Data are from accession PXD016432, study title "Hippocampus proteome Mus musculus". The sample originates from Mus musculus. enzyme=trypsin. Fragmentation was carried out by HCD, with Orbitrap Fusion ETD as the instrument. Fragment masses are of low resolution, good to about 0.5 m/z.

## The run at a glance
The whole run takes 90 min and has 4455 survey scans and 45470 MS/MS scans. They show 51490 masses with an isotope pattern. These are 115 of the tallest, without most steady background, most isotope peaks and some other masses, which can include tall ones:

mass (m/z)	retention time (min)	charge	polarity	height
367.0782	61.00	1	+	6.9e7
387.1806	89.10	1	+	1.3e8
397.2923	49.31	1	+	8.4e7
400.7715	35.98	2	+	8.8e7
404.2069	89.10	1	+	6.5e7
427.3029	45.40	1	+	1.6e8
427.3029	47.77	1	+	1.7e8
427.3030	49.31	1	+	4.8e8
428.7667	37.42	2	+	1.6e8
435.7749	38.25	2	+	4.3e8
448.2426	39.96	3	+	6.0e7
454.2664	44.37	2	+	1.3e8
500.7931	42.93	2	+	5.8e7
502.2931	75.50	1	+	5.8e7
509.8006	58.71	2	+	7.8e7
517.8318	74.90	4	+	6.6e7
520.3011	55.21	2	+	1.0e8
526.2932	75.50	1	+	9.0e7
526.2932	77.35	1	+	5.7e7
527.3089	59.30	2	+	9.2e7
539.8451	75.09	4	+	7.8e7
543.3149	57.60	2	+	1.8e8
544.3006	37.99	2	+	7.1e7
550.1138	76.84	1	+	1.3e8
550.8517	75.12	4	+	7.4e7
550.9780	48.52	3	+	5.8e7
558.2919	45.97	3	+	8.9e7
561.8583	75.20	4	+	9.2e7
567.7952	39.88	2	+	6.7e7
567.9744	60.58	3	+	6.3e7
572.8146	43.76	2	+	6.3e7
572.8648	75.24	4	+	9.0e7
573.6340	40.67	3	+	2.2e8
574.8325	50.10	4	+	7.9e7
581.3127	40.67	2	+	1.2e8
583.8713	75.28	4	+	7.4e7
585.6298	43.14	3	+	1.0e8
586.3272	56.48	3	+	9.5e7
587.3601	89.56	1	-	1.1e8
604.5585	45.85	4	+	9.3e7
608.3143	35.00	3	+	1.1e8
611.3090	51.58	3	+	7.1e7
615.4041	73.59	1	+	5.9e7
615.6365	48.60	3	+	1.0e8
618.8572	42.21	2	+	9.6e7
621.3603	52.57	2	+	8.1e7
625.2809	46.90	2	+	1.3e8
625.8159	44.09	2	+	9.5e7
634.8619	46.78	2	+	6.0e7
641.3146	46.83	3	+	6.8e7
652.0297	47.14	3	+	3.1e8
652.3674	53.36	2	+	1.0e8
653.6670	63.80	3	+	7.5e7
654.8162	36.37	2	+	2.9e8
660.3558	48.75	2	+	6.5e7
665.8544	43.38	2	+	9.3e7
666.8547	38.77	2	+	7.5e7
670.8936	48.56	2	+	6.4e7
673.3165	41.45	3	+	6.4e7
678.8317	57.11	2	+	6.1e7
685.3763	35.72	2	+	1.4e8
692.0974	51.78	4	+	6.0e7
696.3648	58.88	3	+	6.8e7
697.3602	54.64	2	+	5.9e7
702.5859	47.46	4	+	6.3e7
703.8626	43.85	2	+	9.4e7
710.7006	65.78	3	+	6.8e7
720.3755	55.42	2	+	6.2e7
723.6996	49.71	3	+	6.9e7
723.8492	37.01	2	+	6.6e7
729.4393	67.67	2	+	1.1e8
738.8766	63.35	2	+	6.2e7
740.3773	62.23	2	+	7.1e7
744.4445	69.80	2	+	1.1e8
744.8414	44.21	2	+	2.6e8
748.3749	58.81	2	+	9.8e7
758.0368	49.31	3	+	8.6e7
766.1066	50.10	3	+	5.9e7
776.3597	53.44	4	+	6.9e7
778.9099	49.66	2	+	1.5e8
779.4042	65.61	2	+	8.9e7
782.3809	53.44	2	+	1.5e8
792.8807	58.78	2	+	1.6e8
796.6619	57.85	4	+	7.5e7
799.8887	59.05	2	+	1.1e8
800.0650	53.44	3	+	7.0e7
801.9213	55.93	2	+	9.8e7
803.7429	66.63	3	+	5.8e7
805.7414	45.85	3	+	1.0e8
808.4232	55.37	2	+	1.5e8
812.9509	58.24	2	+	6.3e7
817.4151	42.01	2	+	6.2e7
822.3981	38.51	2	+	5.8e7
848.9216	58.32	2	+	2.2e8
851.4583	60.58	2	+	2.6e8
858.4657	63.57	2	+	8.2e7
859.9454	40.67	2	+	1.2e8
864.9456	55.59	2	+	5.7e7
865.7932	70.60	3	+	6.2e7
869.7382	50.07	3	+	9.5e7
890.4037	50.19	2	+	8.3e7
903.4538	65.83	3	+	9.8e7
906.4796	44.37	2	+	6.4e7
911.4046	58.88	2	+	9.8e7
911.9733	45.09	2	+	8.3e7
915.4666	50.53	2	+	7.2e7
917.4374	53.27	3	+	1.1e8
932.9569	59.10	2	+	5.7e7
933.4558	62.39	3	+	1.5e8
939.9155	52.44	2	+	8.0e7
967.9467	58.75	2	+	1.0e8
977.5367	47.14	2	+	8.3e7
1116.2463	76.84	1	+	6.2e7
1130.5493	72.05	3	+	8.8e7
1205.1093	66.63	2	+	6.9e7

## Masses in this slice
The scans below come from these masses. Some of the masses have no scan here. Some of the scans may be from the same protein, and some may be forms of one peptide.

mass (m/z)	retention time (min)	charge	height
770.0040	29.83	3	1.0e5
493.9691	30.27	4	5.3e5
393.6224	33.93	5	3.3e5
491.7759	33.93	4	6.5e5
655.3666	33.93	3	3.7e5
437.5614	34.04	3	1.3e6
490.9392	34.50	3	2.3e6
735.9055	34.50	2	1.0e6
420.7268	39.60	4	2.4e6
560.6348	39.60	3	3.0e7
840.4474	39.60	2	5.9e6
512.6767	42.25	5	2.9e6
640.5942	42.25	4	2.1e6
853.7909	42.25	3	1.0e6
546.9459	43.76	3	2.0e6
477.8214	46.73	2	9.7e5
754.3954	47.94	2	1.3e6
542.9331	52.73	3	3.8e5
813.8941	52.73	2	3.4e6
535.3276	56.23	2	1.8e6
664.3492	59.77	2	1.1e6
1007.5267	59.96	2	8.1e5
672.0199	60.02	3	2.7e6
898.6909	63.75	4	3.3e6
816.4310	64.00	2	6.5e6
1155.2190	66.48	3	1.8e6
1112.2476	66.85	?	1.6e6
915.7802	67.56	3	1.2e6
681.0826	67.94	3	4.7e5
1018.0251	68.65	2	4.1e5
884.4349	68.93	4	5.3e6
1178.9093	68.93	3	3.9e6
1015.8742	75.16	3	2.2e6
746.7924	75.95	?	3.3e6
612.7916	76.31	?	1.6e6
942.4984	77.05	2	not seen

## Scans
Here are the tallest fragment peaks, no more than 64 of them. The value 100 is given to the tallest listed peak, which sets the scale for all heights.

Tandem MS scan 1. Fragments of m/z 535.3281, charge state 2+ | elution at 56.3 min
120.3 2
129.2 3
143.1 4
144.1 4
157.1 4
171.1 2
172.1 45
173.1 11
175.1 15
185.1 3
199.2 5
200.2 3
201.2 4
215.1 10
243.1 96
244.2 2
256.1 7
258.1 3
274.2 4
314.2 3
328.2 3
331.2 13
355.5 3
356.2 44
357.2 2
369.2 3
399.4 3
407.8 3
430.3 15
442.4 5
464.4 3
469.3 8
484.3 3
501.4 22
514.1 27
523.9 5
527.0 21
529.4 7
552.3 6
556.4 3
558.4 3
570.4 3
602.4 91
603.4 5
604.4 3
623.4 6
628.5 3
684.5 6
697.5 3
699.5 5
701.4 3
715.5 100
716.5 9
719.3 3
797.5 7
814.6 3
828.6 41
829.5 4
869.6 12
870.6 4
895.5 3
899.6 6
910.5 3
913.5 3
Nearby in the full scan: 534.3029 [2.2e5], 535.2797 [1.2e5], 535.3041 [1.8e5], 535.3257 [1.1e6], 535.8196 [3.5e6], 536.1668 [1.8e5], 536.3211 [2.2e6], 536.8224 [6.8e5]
Fragment ions:
ion	m/z
y1 +R	175.1
y5	529.4
y7 +AV	699.5
b2 +TR	258.1
b9	895.5
Interpretation: TRLAVSGPIR, 90%
Protein: Receptor activity modifying protein 1 (Ramp1, Q8VII7)

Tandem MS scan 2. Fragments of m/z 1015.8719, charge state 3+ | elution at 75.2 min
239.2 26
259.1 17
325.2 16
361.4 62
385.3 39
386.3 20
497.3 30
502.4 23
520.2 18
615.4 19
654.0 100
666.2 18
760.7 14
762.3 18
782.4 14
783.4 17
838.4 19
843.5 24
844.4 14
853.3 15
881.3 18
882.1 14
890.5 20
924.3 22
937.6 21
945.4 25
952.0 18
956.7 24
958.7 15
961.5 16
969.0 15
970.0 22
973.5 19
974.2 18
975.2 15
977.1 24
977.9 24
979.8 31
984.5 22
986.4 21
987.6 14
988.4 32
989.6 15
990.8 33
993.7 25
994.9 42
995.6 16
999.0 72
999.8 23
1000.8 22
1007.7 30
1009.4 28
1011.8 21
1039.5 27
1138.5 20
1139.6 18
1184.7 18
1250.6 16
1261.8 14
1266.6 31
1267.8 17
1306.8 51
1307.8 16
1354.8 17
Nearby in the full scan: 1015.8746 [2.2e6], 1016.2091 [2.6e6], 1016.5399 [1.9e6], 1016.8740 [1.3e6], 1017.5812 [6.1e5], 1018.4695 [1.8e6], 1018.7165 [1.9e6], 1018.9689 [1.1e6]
Fragment ions: -
Interpretation: not identified

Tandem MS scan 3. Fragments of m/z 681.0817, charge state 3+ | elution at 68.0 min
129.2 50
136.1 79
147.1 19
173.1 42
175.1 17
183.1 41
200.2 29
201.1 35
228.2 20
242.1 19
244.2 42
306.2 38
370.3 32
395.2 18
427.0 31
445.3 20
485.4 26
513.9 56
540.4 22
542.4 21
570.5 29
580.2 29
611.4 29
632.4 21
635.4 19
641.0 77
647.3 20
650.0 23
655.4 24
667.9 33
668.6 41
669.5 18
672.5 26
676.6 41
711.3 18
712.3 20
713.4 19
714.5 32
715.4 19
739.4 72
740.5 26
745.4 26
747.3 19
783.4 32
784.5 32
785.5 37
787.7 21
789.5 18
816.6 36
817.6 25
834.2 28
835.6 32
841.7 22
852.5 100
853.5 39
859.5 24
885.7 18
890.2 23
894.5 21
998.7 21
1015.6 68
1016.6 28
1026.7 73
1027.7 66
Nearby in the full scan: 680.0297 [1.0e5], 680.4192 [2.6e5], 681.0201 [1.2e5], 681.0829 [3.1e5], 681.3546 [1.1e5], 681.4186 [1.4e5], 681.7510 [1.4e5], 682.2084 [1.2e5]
Fragment ions:
ion	m/z
y1 +K	147.1
y2 +P	244.2
y4 +IK	485.4
y5 +F	632.4
y6 +I	745.4
y7 +A	816.6
y9 +PI	1026.7
y9^2	513.9
b1 +[Carbamyl]-R	200.2
b4 +LQV	540.4
b5 +A	611.4
b5^2	306.2
b6 +Q	739.4
b6^2	370.3
b7 +L	852.5
b7^2	427.0
b8 +Y	1015.6
b14^2	835.6
y1-H2O	129.2
imm. Y	136.1
b6 M+1	740.5
b7 M+1	853.5
b8 M+1	1016.6
Interpretation: [Carbamyl]-RLQVAQLYPIAIFIKPK, 80%; alternatively another sequence or form, 20%
Protein: Disks large homolog 2 (Dlg2, Q91XM9), if the peptide is right

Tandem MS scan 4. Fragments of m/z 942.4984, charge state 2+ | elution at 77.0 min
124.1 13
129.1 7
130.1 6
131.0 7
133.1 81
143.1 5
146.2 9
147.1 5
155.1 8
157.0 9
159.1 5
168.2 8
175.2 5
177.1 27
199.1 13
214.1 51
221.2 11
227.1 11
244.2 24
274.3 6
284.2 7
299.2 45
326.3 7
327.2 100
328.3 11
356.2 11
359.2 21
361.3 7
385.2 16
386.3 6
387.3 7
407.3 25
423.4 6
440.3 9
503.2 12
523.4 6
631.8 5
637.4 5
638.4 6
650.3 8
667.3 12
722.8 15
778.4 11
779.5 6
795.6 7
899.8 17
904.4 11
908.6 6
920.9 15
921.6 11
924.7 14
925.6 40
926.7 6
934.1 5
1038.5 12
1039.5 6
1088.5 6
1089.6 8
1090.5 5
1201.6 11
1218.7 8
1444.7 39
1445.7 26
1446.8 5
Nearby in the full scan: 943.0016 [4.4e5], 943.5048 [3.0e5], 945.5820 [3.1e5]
Fragment ions:
ion	m/z
y1 +K	147.1
y2 +P	244.2
y3 +Y	407.3
y5 +FL	667.3
y9	1218.7
y11 +PE	1444.7
y11^2	722.8
b1 +[Carbamyl]-L	157.0
b2 +G	214.1
b3 +L	327.2
b4 +I	440.3
y2-NH3	227.1
y4-NH3	503.2
y6-NH3	778.4
y9-NH3	1201.6
a3	299.2
a6	638.4
y8 or b9	1089.6
y11 M+1	1445.7
Interpretation: [Carbamyl]-LGLIPEEFFQFLYPK, 85%; alternatively another sequence or form, 15%
Protein: ATP synthase peripheral stalk subunit b, mitochondrial (Atp5pb, Q9CQQ7)

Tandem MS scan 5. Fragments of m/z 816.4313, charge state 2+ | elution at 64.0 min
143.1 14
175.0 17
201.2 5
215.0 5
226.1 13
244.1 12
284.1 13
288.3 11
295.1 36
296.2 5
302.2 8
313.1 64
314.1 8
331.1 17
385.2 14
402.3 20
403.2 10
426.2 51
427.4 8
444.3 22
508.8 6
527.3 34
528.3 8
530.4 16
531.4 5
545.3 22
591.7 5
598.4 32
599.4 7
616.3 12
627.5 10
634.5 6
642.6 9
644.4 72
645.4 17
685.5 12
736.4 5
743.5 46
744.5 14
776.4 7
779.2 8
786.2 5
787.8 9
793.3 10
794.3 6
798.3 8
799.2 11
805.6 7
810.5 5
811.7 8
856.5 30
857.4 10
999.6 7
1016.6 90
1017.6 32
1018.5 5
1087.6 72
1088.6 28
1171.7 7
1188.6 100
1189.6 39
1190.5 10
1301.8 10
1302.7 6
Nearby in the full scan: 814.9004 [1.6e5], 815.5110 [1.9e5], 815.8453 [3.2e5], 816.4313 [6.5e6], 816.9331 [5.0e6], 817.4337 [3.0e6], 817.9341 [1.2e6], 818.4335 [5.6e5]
Fragment ions:
ion	m/z
y1 +R	175.0
y2 +L	288.3
y3 +N	402.3
y4 +Q	530.4
y5 +N	644.4
y6 +V	743.5
y7 +L	856.5
y8 +C[Carbamidomethyl]	1016.6
y8^2	508.8
y9 +A	1087.6
y10 +T	1188.6
y11 +L	1301.8
b1 +[Carbamyl]-V	143.1
b2 +T	244.1
b3 +S	331.1
b4 +L	444.3
b5 +T	545.3
b6 +A	616.3
b7 +C[Carbamidomethyl]	776.4
y3-NH3	385.2
y8-NH3	999.6
y10-NH3	1171.7
y11-H2O^2	642.6
y13-H2O^2	736.4
b2-H2O	226.1
b3-H2O	313.1
b4-H2O	426.2
b5-H2O	527.3
b6-H2O	598.4
b4-H2O M+1	427.4
y4 M+1	531.4
b6-H2O M+1	599.4
y5 M+1	645.4
y6 M+1	744.5
y7 M+1	857.4
y8 M+1	1017.6
y9 M+1	1088.6
y10 M+1	1189.6
y11 M+1	1302.7
Interpretation: [Carbamyl]-VTSLTAC[Carbamidomethyl]LVNQNLR, 90%
Protein: Thy-1 membrane glycoprotein (Thy1, P01831)

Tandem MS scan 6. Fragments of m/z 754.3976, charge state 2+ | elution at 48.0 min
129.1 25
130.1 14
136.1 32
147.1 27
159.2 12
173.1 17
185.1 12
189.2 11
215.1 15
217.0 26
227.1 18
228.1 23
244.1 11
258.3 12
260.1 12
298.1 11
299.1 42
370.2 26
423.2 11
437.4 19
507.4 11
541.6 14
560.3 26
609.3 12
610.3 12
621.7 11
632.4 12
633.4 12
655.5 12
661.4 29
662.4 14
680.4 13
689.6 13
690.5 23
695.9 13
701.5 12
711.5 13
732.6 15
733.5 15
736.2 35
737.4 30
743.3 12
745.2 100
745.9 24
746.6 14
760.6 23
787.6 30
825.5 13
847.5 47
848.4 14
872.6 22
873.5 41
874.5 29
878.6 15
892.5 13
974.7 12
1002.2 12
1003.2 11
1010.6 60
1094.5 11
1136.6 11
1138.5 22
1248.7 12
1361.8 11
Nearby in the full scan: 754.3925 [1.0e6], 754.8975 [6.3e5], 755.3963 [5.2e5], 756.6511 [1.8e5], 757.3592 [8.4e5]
Fragment ions:
ion	m/z
y6	560.3
y8 +VT	760.6
y9 +S	847.5
y10 +Y	1010.6
y11 +Q	1138.5
b2 +[Carbamyl]-IA	228.1
b3 +A	299.1
b4 +A	370.2
a1	129.1
a6	633.4
b6 or y7	661.4
prec-H2O^2	745.2
imm. Y	136.1
y9 M+1	848.4
Interpretation: [Carbamyl]-IAAAQYSVTGSAVAR, 80%; alternatively another sequence or form, 20%
Protein: Clathrin coat assembly protein AP180 (Snap91, Q61548), if the peptide is right

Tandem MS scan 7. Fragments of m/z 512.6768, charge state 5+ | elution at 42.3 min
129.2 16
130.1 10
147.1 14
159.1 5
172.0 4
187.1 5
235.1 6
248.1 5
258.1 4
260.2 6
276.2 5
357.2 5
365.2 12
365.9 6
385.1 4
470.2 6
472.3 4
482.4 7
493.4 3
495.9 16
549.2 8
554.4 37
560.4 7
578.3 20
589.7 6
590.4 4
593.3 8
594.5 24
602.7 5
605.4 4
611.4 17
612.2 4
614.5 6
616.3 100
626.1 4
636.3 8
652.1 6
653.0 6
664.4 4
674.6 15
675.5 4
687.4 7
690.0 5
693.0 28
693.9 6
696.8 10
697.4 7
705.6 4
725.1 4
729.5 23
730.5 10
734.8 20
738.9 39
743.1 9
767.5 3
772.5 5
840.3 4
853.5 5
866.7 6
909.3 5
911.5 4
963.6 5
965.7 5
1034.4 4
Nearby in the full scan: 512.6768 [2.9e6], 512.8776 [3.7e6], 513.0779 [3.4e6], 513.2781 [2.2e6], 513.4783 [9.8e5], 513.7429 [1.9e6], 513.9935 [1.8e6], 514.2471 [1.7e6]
Fragment ions:
ion	m/z
y1 +K	147.1
y2 +L	260.2
y4 +VL	472.3
y6 +PC[Carbamidomethyl]	729.5
y6^2	365.2
y8 +PH	963.6
y18^3	693.0
y19^3 +H	738.9
b2 +VS	187.1
b13^2	734.8
b16^3 +KPH	611.4
b18^3 +PC[Carbamidomethyl]	696.8
y1-H2O	129.2
a2	159.1
y14-H2O^3 or y14-NH3^3	554.4
b6-H2O or y16^3	636.3
y6 M+1	730.5
Interpretation: VSC[Carbamidomethyl]HGLLDRDTLTKPHPC[Carbamidomethyl]VLLK, 99%
Protein: Copine-6 (Cpne6, Q9Z140)

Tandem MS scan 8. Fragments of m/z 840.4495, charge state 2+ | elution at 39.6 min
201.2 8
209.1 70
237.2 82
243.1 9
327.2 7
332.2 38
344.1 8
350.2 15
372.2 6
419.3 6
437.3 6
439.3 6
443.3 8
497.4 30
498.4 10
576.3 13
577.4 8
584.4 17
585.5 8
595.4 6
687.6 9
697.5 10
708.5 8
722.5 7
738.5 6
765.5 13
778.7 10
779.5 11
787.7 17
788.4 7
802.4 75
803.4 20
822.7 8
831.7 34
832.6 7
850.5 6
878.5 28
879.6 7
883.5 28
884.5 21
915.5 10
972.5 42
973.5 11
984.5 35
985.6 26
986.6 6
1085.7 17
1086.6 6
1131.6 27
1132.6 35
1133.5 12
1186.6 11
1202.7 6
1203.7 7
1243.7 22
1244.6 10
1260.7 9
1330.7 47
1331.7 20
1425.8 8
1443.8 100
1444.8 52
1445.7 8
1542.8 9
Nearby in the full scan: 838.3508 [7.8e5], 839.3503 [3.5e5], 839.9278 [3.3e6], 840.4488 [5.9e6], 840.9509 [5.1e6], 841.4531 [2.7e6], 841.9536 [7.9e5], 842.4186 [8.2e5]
Fragment ions:
ion	m/z
y3 +TYR	439.3
y4 +H	576.3
y6 +PE	802.4
y7 +I	915.5
y8 +G	972.5
y9 +L	1085.7
y10 +T	1186.6
y11 +G	1243.7
y12 +S	1330.7
y13 +L	1443.8
y13^2	722.5
y14 +V	1542.8
b2 +HV	237.2
b3 +L	350.2
b4 +S	437.3
b6 +GT	595.4
b7 +L	708.5
b8 +G	765.5
b9 +I	878.5
y13-H2O	1425.8
b3-H2O	332.2
b4-H2O	419.3
a2	209.1
a9	850.5
prec-H2O^2	831.7
y6 M+1	803.4
b9 M+1	879.6
y8 M+1	973.5
y11 M+1	1244.6
y12 M+1	1331.7
y13 M+1	1444.8
Interpretation: HVLSGTLGIPEHTYR, 99%
Protein: Thy-1 membrane glycoprotein (Thy1, P01831)

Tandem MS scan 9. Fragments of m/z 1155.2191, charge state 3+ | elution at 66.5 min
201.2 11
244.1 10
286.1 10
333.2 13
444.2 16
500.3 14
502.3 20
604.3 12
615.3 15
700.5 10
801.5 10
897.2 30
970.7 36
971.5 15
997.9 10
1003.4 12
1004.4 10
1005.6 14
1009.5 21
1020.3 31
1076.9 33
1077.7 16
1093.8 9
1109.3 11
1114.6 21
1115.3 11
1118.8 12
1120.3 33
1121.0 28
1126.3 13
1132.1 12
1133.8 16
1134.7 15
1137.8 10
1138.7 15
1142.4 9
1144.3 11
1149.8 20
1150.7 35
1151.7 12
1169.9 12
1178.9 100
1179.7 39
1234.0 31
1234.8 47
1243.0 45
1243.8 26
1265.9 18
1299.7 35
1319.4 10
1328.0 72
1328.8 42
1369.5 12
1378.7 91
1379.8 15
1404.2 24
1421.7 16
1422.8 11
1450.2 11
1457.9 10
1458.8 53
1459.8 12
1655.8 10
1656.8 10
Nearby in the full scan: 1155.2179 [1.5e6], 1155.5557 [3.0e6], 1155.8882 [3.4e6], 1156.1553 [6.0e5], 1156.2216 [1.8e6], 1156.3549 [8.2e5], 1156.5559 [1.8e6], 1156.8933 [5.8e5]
Fragment ions: -
Interpretation: unassigned

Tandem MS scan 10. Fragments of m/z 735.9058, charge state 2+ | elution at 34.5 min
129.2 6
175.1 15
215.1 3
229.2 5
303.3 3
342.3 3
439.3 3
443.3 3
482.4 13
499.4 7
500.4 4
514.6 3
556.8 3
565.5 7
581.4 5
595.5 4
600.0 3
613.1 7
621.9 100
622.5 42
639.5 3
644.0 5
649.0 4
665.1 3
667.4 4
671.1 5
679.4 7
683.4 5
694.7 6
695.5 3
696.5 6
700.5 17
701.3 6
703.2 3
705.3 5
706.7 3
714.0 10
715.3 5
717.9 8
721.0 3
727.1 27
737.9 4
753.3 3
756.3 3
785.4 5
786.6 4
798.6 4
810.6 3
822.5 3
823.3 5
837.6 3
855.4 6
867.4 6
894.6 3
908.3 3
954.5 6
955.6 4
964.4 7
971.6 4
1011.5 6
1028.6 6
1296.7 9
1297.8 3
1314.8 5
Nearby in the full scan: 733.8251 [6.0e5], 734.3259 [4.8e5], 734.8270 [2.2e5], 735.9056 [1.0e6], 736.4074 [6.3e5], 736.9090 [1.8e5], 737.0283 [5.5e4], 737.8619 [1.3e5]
Fragment ions:
ion	m/z
y1 +R	175.1
y4 +PAR	499.4
y10	971.6
y11 +G	1028.6
y12^2 +T	565.5
y13^2 +L	621.9
y14^2 +D	679.4
b2 +LD	229.2
b3 +L	342.3
b4 +T	443.3
b14	1296.7
y5-NH3	581.4
y7-NH3	753.3
y9-NH3	867.4
y11-NH3	1011.5
b8-H2O	683.4
b10-H2O	855.4
b5-H2O or y4-NH3	482.4
prec-H2O^2	727.1
b14 M+1	1297.8
Interpretation: LDLTGSGGTAVPARR, 99%
Protein: Heat shock 70 kDa protein 12A (Hspa12a, Q8K0U4)

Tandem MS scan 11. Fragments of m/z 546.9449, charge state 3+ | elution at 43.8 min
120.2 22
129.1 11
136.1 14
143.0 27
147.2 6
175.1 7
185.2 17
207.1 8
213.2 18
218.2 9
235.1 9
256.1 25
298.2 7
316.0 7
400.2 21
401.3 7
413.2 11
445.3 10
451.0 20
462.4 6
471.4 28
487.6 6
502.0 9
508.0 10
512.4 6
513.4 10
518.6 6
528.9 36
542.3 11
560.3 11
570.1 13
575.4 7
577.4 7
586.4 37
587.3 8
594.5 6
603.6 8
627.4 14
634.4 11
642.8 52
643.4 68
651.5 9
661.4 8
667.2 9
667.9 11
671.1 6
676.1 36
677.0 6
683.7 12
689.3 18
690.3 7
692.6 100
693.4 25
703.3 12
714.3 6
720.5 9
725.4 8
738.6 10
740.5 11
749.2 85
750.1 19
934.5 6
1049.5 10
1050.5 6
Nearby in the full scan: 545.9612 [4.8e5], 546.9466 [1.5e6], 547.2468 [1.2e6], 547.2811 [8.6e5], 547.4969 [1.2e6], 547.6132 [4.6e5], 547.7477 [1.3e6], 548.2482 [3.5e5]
Fragment ions:
ion	m/z
y1 +R	175.1
y7^2	471.4
y8^2 +D	528.9
y9^2 +D	586.4
y10^2 +L	642.8
y11^2 +V	692.6
y12^2 +L	749.2
b1 +[Carbamyl]-V	143.0
b2 +L	256.1
b7^2	400.2
y9-H2O^2	577.4
Interpretation: [Carbamyl]-VLVLDDTNHERER, 85%; alternatively another sequence or form, 15%
Protein: 2',3'-cyclic-nucleotide 3'-phosphodiesterase (Cnp, P16330)

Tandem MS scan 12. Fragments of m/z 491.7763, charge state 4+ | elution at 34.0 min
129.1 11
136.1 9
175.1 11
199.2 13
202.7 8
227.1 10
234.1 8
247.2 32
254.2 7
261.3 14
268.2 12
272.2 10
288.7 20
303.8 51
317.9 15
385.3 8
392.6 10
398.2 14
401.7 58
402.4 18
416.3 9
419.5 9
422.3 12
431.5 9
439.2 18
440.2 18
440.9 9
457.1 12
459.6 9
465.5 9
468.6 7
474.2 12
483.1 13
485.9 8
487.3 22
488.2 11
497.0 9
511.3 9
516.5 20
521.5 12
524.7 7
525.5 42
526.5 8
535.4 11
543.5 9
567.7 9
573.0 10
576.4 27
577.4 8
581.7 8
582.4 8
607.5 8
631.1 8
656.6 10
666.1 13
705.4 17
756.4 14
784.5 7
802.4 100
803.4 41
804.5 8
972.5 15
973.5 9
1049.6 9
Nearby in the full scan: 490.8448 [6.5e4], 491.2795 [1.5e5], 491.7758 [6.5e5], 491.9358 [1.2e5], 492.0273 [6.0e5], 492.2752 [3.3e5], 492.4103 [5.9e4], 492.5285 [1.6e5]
Against scan 8, this peptide measures about 284.19 Da heavier. The peaks in common include that scan's y3, y4, y6 and y8. Moved by the same mass: scan 8's b2 to 521.5 (b4 here), b8 to 1049.6 (b10 here).
Fragment ions:
ion	m/z
y1 +R	175.1
y3 +TY	439.2
y4 +H	576.4
y5 +E	705.4
y6 +P	802.4
y6^2	401.7
y8 +GI	972.5
y9^2 +L	543.5
y12^2 +SGT	666.1
b3 +RKH	422.3
b4 +V	521.5
b4^2	261.3
b5^2 +L	317.9
b9^2	497.0
b10 +G	1049.6
b10^2	525.5
y6-H2O	784.5
b2-NH3	268.2
b8-H2O^2	431.5
b10-H2O^2	516.5
b11-H2O^2	573.0
a1	129.1
imm. Y	136.1
y4 M+1	577.4
y6 M+1	803.4
y8 M+1	973.5
Interpretation: RKHVLSGTLGIPEHTYR, 99%
Protein: Thy-1 membrane glycoprotein (Thy1, P01831)

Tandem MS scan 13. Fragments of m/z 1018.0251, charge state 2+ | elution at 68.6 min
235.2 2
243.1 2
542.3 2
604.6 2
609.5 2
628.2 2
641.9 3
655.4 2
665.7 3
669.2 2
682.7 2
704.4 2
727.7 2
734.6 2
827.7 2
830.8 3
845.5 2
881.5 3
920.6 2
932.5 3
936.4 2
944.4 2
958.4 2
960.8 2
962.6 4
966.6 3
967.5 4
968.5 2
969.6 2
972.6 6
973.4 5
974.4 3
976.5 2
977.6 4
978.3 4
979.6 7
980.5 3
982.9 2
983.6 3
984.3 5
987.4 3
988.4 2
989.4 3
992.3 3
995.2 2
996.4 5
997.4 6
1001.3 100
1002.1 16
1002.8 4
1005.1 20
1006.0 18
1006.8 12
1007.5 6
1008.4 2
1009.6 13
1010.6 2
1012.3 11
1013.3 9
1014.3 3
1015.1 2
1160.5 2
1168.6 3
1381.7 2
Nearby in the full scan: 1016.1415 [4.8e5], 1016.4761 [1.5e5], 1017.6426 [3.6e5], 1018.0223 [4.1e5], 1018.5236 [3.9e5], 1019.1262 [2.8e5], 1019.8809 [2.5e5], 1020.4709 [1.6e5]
Fragment ions:
ion	m/z
y9	1012.3
y11 +GV	1168.6
b5	542.3
y9 M+1	1013.3
Interpretation: LPMSIIIVGVGNADFSDMR, 60%; alternatively another sequence or form, 40%
Protein: Copine-6 (Cpne6, Q9Z140), if the peptide is right

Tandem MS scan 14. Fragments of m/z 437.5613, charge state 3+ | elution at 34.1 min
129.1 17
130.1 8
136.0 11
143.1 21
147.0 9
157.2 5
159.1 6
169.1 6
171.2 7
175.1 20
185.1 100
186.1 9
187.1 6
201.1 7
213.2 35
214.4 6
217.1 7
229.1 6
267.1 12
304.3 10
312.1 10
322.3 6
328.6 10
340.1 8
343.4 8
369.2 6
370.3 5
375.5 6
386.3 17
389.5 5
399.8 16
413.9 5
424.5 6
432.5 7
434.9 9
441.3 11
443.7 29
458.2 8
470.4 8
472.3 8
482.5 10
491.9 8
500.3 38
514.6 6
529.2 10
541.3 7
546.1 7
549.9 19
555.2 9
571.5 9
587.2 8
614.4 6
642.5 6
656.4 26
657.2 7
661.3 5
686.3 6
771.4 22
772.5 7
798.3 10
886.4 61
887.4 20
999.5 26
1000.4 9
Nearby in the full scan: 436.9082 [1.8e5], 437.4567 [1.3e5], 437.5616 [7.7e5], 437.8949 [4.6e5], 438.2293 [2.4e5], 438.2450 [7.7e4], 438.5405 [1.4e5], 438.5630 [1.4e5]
Fragment ions:
ion	m/z
y1 +R	175.1
y2 +E	304.3
y3 +H	441.3
y4 +N	555.2
y5 +T	656.4
y6 +D	771.4
y6^2	386.3
y7 +D	886.4
y7^2	443.7
y8 +L	999.5
y8^2	500.3
y9^2 +V	549.9
b2 +VL	213.2
b3 +V	312.1
y1-H2O	157.2
y7-H2O^2	434.9
a2	185.1
b6^2 or y5^2	328.6
y6 M+1	772.5
y7 M+1	887.4
y8 M+1	1000.4
Interpretation: VLVLDDTNHER, 99%
Protein: 2',3'-cyclic-nucleotide 3'-phosphodiesterase (Cnp, P16330)

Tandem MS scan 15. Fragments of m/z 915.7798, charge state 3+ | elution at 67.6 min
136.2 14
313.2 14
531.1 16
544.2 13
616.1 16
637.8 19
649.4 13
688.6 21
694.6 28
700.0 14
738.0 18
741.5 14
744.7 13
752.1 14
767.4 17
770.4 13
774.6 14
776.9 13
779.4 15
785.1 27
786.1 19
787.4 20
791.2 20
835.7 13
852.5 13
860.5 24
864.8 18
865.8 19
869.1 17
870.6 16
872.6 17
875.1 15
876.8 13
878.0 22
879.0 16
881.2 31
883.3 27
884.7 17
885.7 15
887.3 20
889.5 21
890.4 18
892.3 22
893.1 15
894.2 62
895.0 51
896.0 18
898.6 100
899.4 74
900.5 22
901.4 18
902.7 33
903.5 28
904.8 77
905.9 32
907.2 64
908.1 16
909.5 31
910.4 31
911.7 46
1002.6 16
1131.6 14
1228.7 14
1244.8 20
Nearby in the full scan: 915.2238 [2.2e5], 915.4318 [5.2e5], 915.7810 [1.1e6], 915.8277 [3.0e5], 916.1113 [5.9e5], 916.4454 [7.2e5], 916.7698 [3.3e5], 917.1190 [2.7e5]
Fragment ions:
ion	m/z
y9	1002.6
y10 +E	1131.6
y11 +L	1244.8
y14^2 +PNI	785.1
y16^2 +FA	894.2
b5	544.2
b13^2	637.8
b17^2	872.6
b3-H2O	313.2
Interpretation: [Carbamyl]-DATNVGDEGGFAPNILENSEALELVK, 30%; alternatively another sequence or form, 70%
Protein: Gamma-enolase (Eno2, P17183), if the peptide is right

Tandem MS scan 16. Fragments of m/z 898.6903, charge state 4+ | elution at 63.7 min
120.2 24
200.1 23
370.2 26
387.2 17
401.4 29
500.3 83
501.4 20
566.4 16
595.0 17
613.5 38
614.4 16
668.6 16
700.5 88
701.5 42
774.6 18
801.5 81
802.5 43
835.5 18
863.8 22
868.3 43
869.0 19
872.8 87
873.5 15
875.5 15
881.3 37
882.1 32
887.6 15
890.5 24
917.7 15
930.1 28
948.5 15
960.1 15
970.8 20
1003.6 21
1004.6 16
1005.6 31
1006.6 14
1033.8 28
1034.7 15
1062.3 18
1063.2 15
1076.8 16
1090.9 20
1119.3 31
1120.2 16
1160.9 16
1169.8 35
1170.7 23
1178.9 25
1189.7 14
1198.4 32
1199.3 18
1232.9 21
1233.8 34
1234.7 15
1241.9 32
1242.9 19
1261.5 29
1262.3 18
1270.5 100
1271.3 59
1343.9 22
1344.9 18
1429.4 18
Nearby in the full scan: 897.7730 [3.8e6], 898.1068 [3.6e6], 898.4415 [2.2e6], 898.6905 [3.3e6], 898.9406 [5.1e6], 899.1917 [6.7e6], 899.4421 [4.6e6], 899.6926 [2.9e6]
Fragment ions:
ion	m/z
y17^2	881.3
b8	890.5
b9 +L	1003.6
b10^2 +Q	566.4
b11^2 +G	595.0
b12^2 +F	668.6
b14^2 +LV	774.6
b17^2 +FHS	960.1
b18^2 +F	1033.8
b19^2 +G	1062.3
b21^2 +GG	1119.3
b22^2 +T	1169.8
b23^2 +G	1198.4
b24^2 +S	1241.9
b25^2 +G	1270.5
b26^2 +F	1343.9
b27^3 +T	930.1
b8-NH3	873.5
imm. F	120.2
b9 M+1	1004.6
Interpretation: KLSDQC[Carbamidomethyl]TGLQGFLVFHSFGGGTGSGFTSLLM[Carbamidomethyl]ER, 50%; alternatively another sequence or form, 50%
Protein: Tubulin alpha-4A chain (Tuba4a, P68368), if the peptide is right

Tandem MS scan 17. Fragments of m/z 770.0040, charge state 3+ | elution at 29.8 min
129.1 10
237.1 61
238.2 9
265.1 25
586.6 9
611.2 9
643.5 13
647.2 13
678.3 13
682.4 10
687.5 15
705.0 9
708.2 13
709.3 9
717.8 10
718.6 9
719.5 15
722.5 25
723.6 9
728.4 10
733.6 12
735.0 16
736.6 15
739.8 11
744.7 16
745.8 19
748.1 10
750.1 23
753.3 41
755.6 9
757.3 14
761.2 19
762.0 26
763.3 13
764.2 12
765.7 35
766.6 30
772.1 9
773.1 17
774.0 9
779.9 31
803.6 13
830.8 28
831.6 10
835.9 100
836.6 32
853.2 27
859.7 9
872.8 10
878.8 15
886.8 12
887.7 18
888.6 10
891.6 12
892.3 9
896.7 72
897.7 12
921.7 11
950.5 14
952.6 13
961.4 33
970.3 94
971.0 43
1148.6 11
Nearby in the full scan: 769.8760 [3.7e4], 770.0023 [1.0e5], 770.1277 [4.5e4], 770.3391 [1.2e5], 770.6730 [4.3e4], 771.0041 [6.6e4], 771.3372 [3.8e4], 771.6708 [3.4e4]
Fragment ions: -
Interpretation: no reliable match

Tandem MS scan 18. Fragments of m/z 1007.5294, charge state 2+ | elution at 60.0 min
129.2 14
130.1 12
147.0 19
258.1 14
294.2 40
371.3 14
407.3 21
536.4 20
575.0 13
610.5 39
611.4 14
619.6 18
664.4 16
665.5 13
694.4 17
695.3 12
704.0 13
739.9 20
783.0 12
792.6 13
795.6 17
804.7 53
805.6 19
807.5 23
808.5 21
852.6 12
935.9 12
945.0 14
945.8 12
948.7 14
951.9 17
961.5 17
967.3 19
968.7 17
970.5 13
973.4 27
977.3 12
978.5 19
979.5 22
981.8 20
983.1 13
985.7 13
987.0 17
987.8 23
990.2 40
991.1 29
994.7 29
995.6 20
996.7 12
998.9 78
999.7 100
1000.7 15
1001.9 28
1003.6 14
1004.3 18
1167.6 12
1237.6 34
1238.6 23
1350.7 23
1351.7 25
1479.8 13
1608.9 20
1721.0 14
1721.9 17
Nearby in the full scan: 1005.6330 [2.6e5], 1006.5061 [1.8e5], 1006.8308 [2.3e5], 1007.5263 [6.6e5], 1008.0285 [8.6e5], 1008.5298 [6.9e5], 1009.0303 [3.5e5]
Fragment ions:
ion	m/z
y1 +K	147.0
y2 +F	294.2
y3 +L	407.3
y4 +E	536.4
y5 +Q	664.4
b6	694.4
b7 +I	807.5
b9 +GN	978.5
b12 +STA	1237.6
b13 +I	1350.7
b14^2 +Q	739.9
b15^2 +E	804.7
b16 +L	1721.0
y1-H2O	129.2
y16-NH3	1721.9
b2-H2O	258.1
b9-NH3	961.5
b12-H2O^2	610.5
prec-H2O^2	998.9
b12 M+1	1238.6
Interpretation: KM[Oxidation]AVTFIGNSTAIQELFK, 90%
Protein: Tubulin beta-5 chain (Tubb5, P99024)

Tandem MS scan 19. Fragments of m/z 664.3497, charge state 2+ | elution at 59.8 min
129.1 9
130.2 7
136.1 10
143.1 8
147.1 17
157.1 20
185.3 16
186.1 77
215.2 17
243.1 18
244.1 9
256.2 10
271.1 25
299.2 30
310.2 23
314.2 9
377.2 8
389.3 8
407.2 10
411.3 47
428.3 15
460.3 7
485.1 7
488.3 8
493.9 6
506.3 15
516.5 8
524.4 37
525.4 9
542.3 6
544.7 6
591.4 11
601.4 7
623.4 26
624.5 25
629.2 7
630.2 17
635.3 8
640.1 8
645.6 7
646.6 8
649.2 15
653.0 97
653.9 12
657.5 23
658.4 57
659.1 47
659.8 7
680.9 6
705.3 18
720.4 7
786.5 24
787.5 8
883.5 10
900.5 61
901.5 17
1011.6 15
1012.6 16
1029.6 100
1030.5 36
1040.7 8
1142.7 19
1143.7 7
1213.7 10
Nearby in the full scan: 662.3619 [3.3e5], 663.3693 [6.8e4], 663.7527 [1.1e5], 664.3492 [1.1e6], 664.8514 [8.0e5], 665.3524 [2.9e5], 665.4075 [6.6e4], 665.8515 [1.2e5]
Fragment ions:
ion	m/z
y1 +K	147.1
y2 +Y	310.2
y3 +T	411.3
y4 +L	524.4
y5 +V	623.4
y6 +Y	786.5
y7 +N	900.5
y8 +E	1029.6
y9 +I	1142.7
y10 +A	1213.7
b2 +[Carbamyl]-AA	186.1
b3 +I	299.2
b4 +E	428.3
b5 +N	542.3
b6 +Y	705.3
y1-H2O	129.1
y7-NH3	883.5
y8-H2O	1011.6
y8-NH3	1012.6
a3	271.1
y4-H2O or y8-H2O^2	506.3
imm. Y	136.1
y4 M+1	525.4
y7 M+1	901.5
y8 M+1	1030.5
y9 M+1	1143.7
Interpretation: [Carbamyl]-AAIENYVLTYK, 85%; alternatively another sequence or form, 15%
Protein: Tenascin-R (Tnr, Q8BYI9)

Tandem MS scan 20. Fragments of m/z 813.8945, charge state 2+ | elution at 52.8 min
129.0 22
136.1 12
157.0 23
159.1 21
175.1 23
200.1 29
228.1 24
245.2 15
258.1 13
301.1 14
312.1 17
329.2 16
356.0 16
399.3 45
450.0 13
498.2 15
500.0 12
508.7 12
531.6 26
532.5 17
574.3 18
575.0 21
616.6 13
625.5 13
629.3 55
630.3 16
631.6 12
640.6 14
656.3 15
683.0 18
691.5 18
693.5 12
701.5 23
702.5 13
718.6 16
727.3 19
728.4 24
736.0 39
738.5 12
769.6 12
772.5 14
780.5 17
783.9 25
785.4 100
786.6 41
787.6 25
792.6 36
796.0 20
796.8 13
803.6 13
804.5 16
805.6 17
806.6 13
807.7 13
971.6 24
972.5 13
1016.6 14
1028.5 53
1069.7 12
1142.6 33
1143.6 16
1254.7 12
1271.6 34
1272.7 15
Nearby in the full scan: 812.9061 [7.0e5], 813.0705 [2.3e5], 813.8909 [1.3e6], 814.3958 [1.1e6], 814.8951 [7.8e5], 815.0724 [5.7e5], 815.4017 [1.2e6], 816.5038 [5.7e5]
Fragment ions:
ion	m/z
y1 +R	175.1
y2 +H	312.1
y3 +S	399.3
y4 +V	498.2
y5 +M	629.3
y6 +V	728.4
y7 +G	785.4
y8 +W	971.6
y9 +G	1028.5
y10 +N	1142.6
y11 +E	1271.6
y13^2 +AQ	736.0
b1 +[Carbamyl]-L	157.0
b2 +A	228.1
b6	656.3
a1	129.0
a2	200.1
imm. W	159.1
y5 M+1	630.3
y7 M+1	786.6
y8 M+1	972.5
y10 M+1	1143.6
y11 M+1	1272.7
Interpretation: [Carbamyl]-LAQENGWGVMVSHR, 85%; alternatively another sequence or form, 15%
Protein: Gamma-enolase (Eno2, P17183)

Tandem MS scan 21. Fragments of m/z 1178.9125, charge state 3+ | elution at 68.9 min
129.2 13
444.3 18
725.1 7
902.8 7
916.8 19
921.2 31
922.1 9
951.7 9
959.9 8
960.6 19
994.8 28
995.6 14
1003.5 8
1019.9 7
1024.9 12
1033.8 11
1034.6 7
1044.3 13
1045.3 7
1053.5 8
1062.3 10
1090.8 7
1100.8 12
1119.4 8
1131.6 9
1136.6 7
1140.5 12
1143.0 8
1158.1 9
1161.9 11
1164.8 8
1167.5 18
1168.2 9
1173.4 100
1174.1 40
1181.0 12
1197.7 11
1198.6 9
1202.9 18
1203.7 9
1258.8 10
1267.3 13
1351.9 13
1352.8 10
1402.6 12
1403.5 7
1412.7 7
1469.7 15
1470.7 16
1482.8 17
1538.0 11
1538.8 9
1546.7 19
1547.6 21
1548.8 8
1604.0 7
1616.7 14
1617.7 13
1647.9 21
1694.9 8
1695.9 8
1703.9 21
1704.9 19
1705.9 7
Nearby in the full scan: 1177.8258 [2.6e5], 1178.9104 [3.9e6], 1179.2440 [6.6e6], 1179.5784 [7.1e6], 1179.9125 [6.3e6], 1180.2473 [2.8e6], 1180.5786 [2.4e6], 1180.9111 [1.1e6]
Fragment ions:
ion	m/z
y9	1053.5
y10 +S	1140.5
y11 +G	1197.7
y14 +GGT	1412.7
y15 +G	1469.7
y16 +F	1616.7
y18^2 +HS	921.2
y19^2 +F	994.8
y20^2 +V	1044.3
y21^2 +L	1100.8
y22^2 +F	1174.1
y23^2 +G	1202.9
y26^2 +GLQ	1351.9
y27^2 +T	1402.6
y29^2 +QC[Carbamidomethyl]	1546.7
y30^2 +D	1604.0
y32^3 +LS	1136.6
b4	444.3
b9	1003.5
b10 +Q	1131.6
b13^2 +GFL	725.1
b14 +V	1547.6
b15 +F	1694.9
b16^2 +H	916.8
b17^2 +S	959.9
b18^2 +F	1033.8
b19^2 +G	1062.3
b20^2 +G	1090.8
b21^2 +G	1119.4
y32^2 or y17	1703.9
y11 M+1	1198.6
y15 M+1	1470.7
b14 M+1	1548.8
y16 M+1	1617.7
b15 M+1	1695.9
Interpretation: KLSDQC[Carbamidomethyl]TGLQGFLVFHSFGGGTGSGFTSLLMER, 99%
Protein: Tubulin alpha-4A chain (Tuba4a, P68368)

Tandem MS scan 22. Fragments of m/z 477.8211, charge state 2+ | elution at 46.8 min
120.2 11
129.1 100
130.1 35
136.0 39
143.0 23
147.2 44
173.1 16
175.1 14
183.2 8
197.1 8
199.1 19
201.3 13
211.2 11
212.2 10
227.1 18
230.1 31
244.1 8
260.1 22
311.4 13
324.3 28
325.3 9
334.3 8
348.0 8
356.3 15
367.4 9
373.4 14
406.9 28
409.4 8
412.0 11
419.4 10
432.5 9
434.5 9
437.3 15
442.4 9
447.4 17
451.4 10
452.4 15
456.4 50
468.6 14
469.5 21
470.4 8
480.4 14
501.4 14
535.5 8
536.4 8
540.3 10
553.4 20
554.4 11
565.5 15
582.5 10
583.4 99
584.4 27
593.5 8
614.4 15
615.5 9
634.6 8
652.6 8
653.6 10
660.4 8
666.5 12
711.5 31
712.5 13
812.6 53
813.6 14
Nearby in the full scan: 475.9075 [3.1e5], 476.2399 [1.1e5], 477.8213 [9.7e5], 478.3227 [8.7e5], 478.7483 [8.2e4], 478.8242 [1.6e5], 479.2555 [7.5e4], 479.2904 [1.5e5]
Fragment ions:
ion	m/z
y1 +K	147.2
y2 +L	260.1
y3 +L	373.4
y5 +PL	583.4
y6 +K	711.5
y7 +T	812.6
y7^2	406.9
b1 +[Carbamyl]-V	143.0
b2 +T	244.1
b5 +KPL	582.5
y1-H2O	129.1
b4-H2O	451.4
y6^2 or y3-NH3	356.3
y5 M+1	584.4
y6 M+1	712.5
y7 M+1	813.6
Interpretation: [Carbamyl]-VTKPLLLK, 90%
Protein: Copine-6 (Cpne6, Q9Z140)

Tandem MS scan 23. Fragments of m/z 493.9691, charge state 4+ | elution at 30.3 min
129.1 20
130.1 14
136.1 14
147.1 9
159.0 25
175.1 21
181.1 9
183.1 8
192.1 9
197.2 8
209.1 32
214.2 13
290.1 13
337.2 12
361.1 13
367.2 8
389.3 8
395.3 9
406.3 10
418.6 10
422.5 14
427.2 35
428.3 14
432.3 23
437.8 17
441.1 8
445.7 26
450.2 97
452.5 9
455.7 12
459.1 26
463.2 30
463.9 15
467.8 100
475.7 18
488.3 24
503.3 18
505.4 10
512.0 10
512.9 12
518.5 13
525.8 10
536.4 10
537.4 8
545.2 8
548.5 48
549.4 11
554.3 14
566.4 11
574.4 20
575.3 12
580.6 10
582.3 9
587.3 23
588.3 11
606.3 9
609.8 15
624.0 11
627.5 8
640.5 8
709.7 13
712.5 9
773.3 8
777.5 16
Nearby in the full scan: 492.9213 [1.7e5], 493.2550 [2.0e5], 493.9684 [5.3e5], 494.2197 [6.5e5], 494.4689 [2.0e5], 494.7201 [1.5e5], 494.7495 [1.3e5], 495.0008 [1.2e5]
Fragment ions: -
Interpretation: no peptide assigned

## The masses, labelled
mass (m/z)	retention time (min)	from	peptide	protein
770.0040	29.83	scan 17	unlabelled	-
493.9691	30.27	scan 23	unlabelled	-
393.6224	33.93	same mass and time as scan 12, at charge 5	RKHVLSGTLGIPEHTYR	Thy1
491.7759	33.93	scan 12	RKHVLSGTLGIPEHTYR	Thy1
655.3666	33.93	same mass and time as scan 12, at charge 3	RKHVLSGTLGIPEHTYR	Thy1
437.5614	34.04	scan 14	VLVLDDTNHER	Cnp
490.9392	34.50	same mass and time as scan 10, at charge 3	LDLTGSGGTAVPARR	Hspa12a
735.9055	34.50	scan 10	LDLTGSGGTAVPARR	Hspa12a
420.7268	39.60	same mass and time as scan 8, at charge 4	HVLSGTLGIPEHTYR	Thy1
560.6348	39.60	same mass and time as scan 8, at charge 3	HVLSGTLGIPEHTYR	Thy1
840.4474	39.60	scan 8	HVLSGTLGIPEHTYR	Thy1
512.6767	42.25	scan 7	VSC[Carbamidomethyl]HGLLDRDTLTKPHPC[Carbamidomethyl]VLLK	Cpne6
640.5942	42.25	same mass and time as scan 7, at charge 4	VSC[Carbamidomethyl]HGLLDRDTLTKPHPC[Carbamidomethyl]VLLK	Cpne6
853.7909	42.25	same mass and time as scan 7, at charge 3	VSC[Carbamidomethyl]HGLLDRDTLTKPHPC[Carbamidomethyl]VLLK	Cpne6
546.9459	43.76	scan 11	[Carbamyl]-VLVLDDTNHERER	Cnp
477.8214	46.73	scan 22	[Carbamyl]-VTKPLLLK	Cpne6
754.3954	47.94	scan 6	[Carbamyl]-IAAAQYSVTGSAVAR (uncertain)	Snap91, if the peptide is right
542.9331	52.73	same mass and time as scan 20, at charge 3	[Carbamyl]-LAQENGWGVMVSHR	Eno2
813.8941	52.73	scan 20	[Carbamyl]-LAQENGWGVMVSHR	Eno2
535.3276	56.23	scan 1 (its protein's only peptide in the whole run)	TRLAVSGPIR	Ramp1 (rests on one peptide)
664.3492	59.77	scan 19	[Carbamyl]-AAIENYVLTYK	Tnr
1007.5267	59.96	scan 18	KM[Oxidation]AVTFIGNSTAIQELFK	Tubb5
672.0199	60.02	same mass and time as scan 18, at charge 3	KM[Oxidation]AVTFIGNSTAIQELFK	Tubb5
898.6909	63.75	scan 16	KLSDQC[Carbamidomethyl]TGLQGFLVFHSFGGGTGSGFTSLLM[Carbamidomethyl]ER (only a guess)	Tuba4a, if the peptide is right
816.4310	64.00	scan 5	[Carbamyl]-VTSLTAC[Carbamidomethyl]LVNQNLR	Thy1
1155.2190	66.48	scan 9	unlabelled	-
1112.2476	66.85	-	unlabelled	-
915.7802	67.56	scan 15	[Carbamyl]-DATNVGDEGGFAPNILENSEALELVK (only a guess)	Eno2, if the peptide is right
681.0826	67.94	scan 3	[Carbamyl]-RLQVAQLYPIAIFIKPK (uncertain)	Dlg2, if the peptide is right
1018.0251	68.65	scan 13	LPMSIIIVGVGNADFSDMR (uncertain)	Cpne6, if the peptide is right
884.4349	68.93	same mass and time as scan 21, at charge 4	KLSDQC[Carbamidomethyl]TGLQGFLVFHSFGGGTGSGFTSLLMER	Tuba4a
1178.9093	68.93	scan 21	KLSDQC[Carbamidomethyl]TGLQGFLVFHSFGGGTGSGFTSLLMER	Tuba4a
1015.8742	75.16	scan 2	unlabelled	-
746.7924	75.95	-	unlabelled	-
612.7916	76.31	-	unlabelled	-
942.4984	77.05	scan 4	[Carbamyl]-LGLIPEEFFQFLYPK	Atp5pb

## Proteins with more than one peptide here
- Scans 5, 8 and 12: 3 peptides of Thy-1 membrane glycoprotein (Thy1, P01831). These scans cover residues 22-35 and 60-76 of its 162 residues.
- Scans 7 and 22: 2 peptides of Copine-6 (Cpne6, Q9Z140). These scans cover residues 26-47 and 123-130 of its 557 residues. Scan 13 may belong here too.
- Scans 11 and 14: 2 peptides of 2',3'-cyclic-nucleotide 3'-phosphodiesterase (Cnp, P16330). These scans cover residues 117-129 of its 420 residues.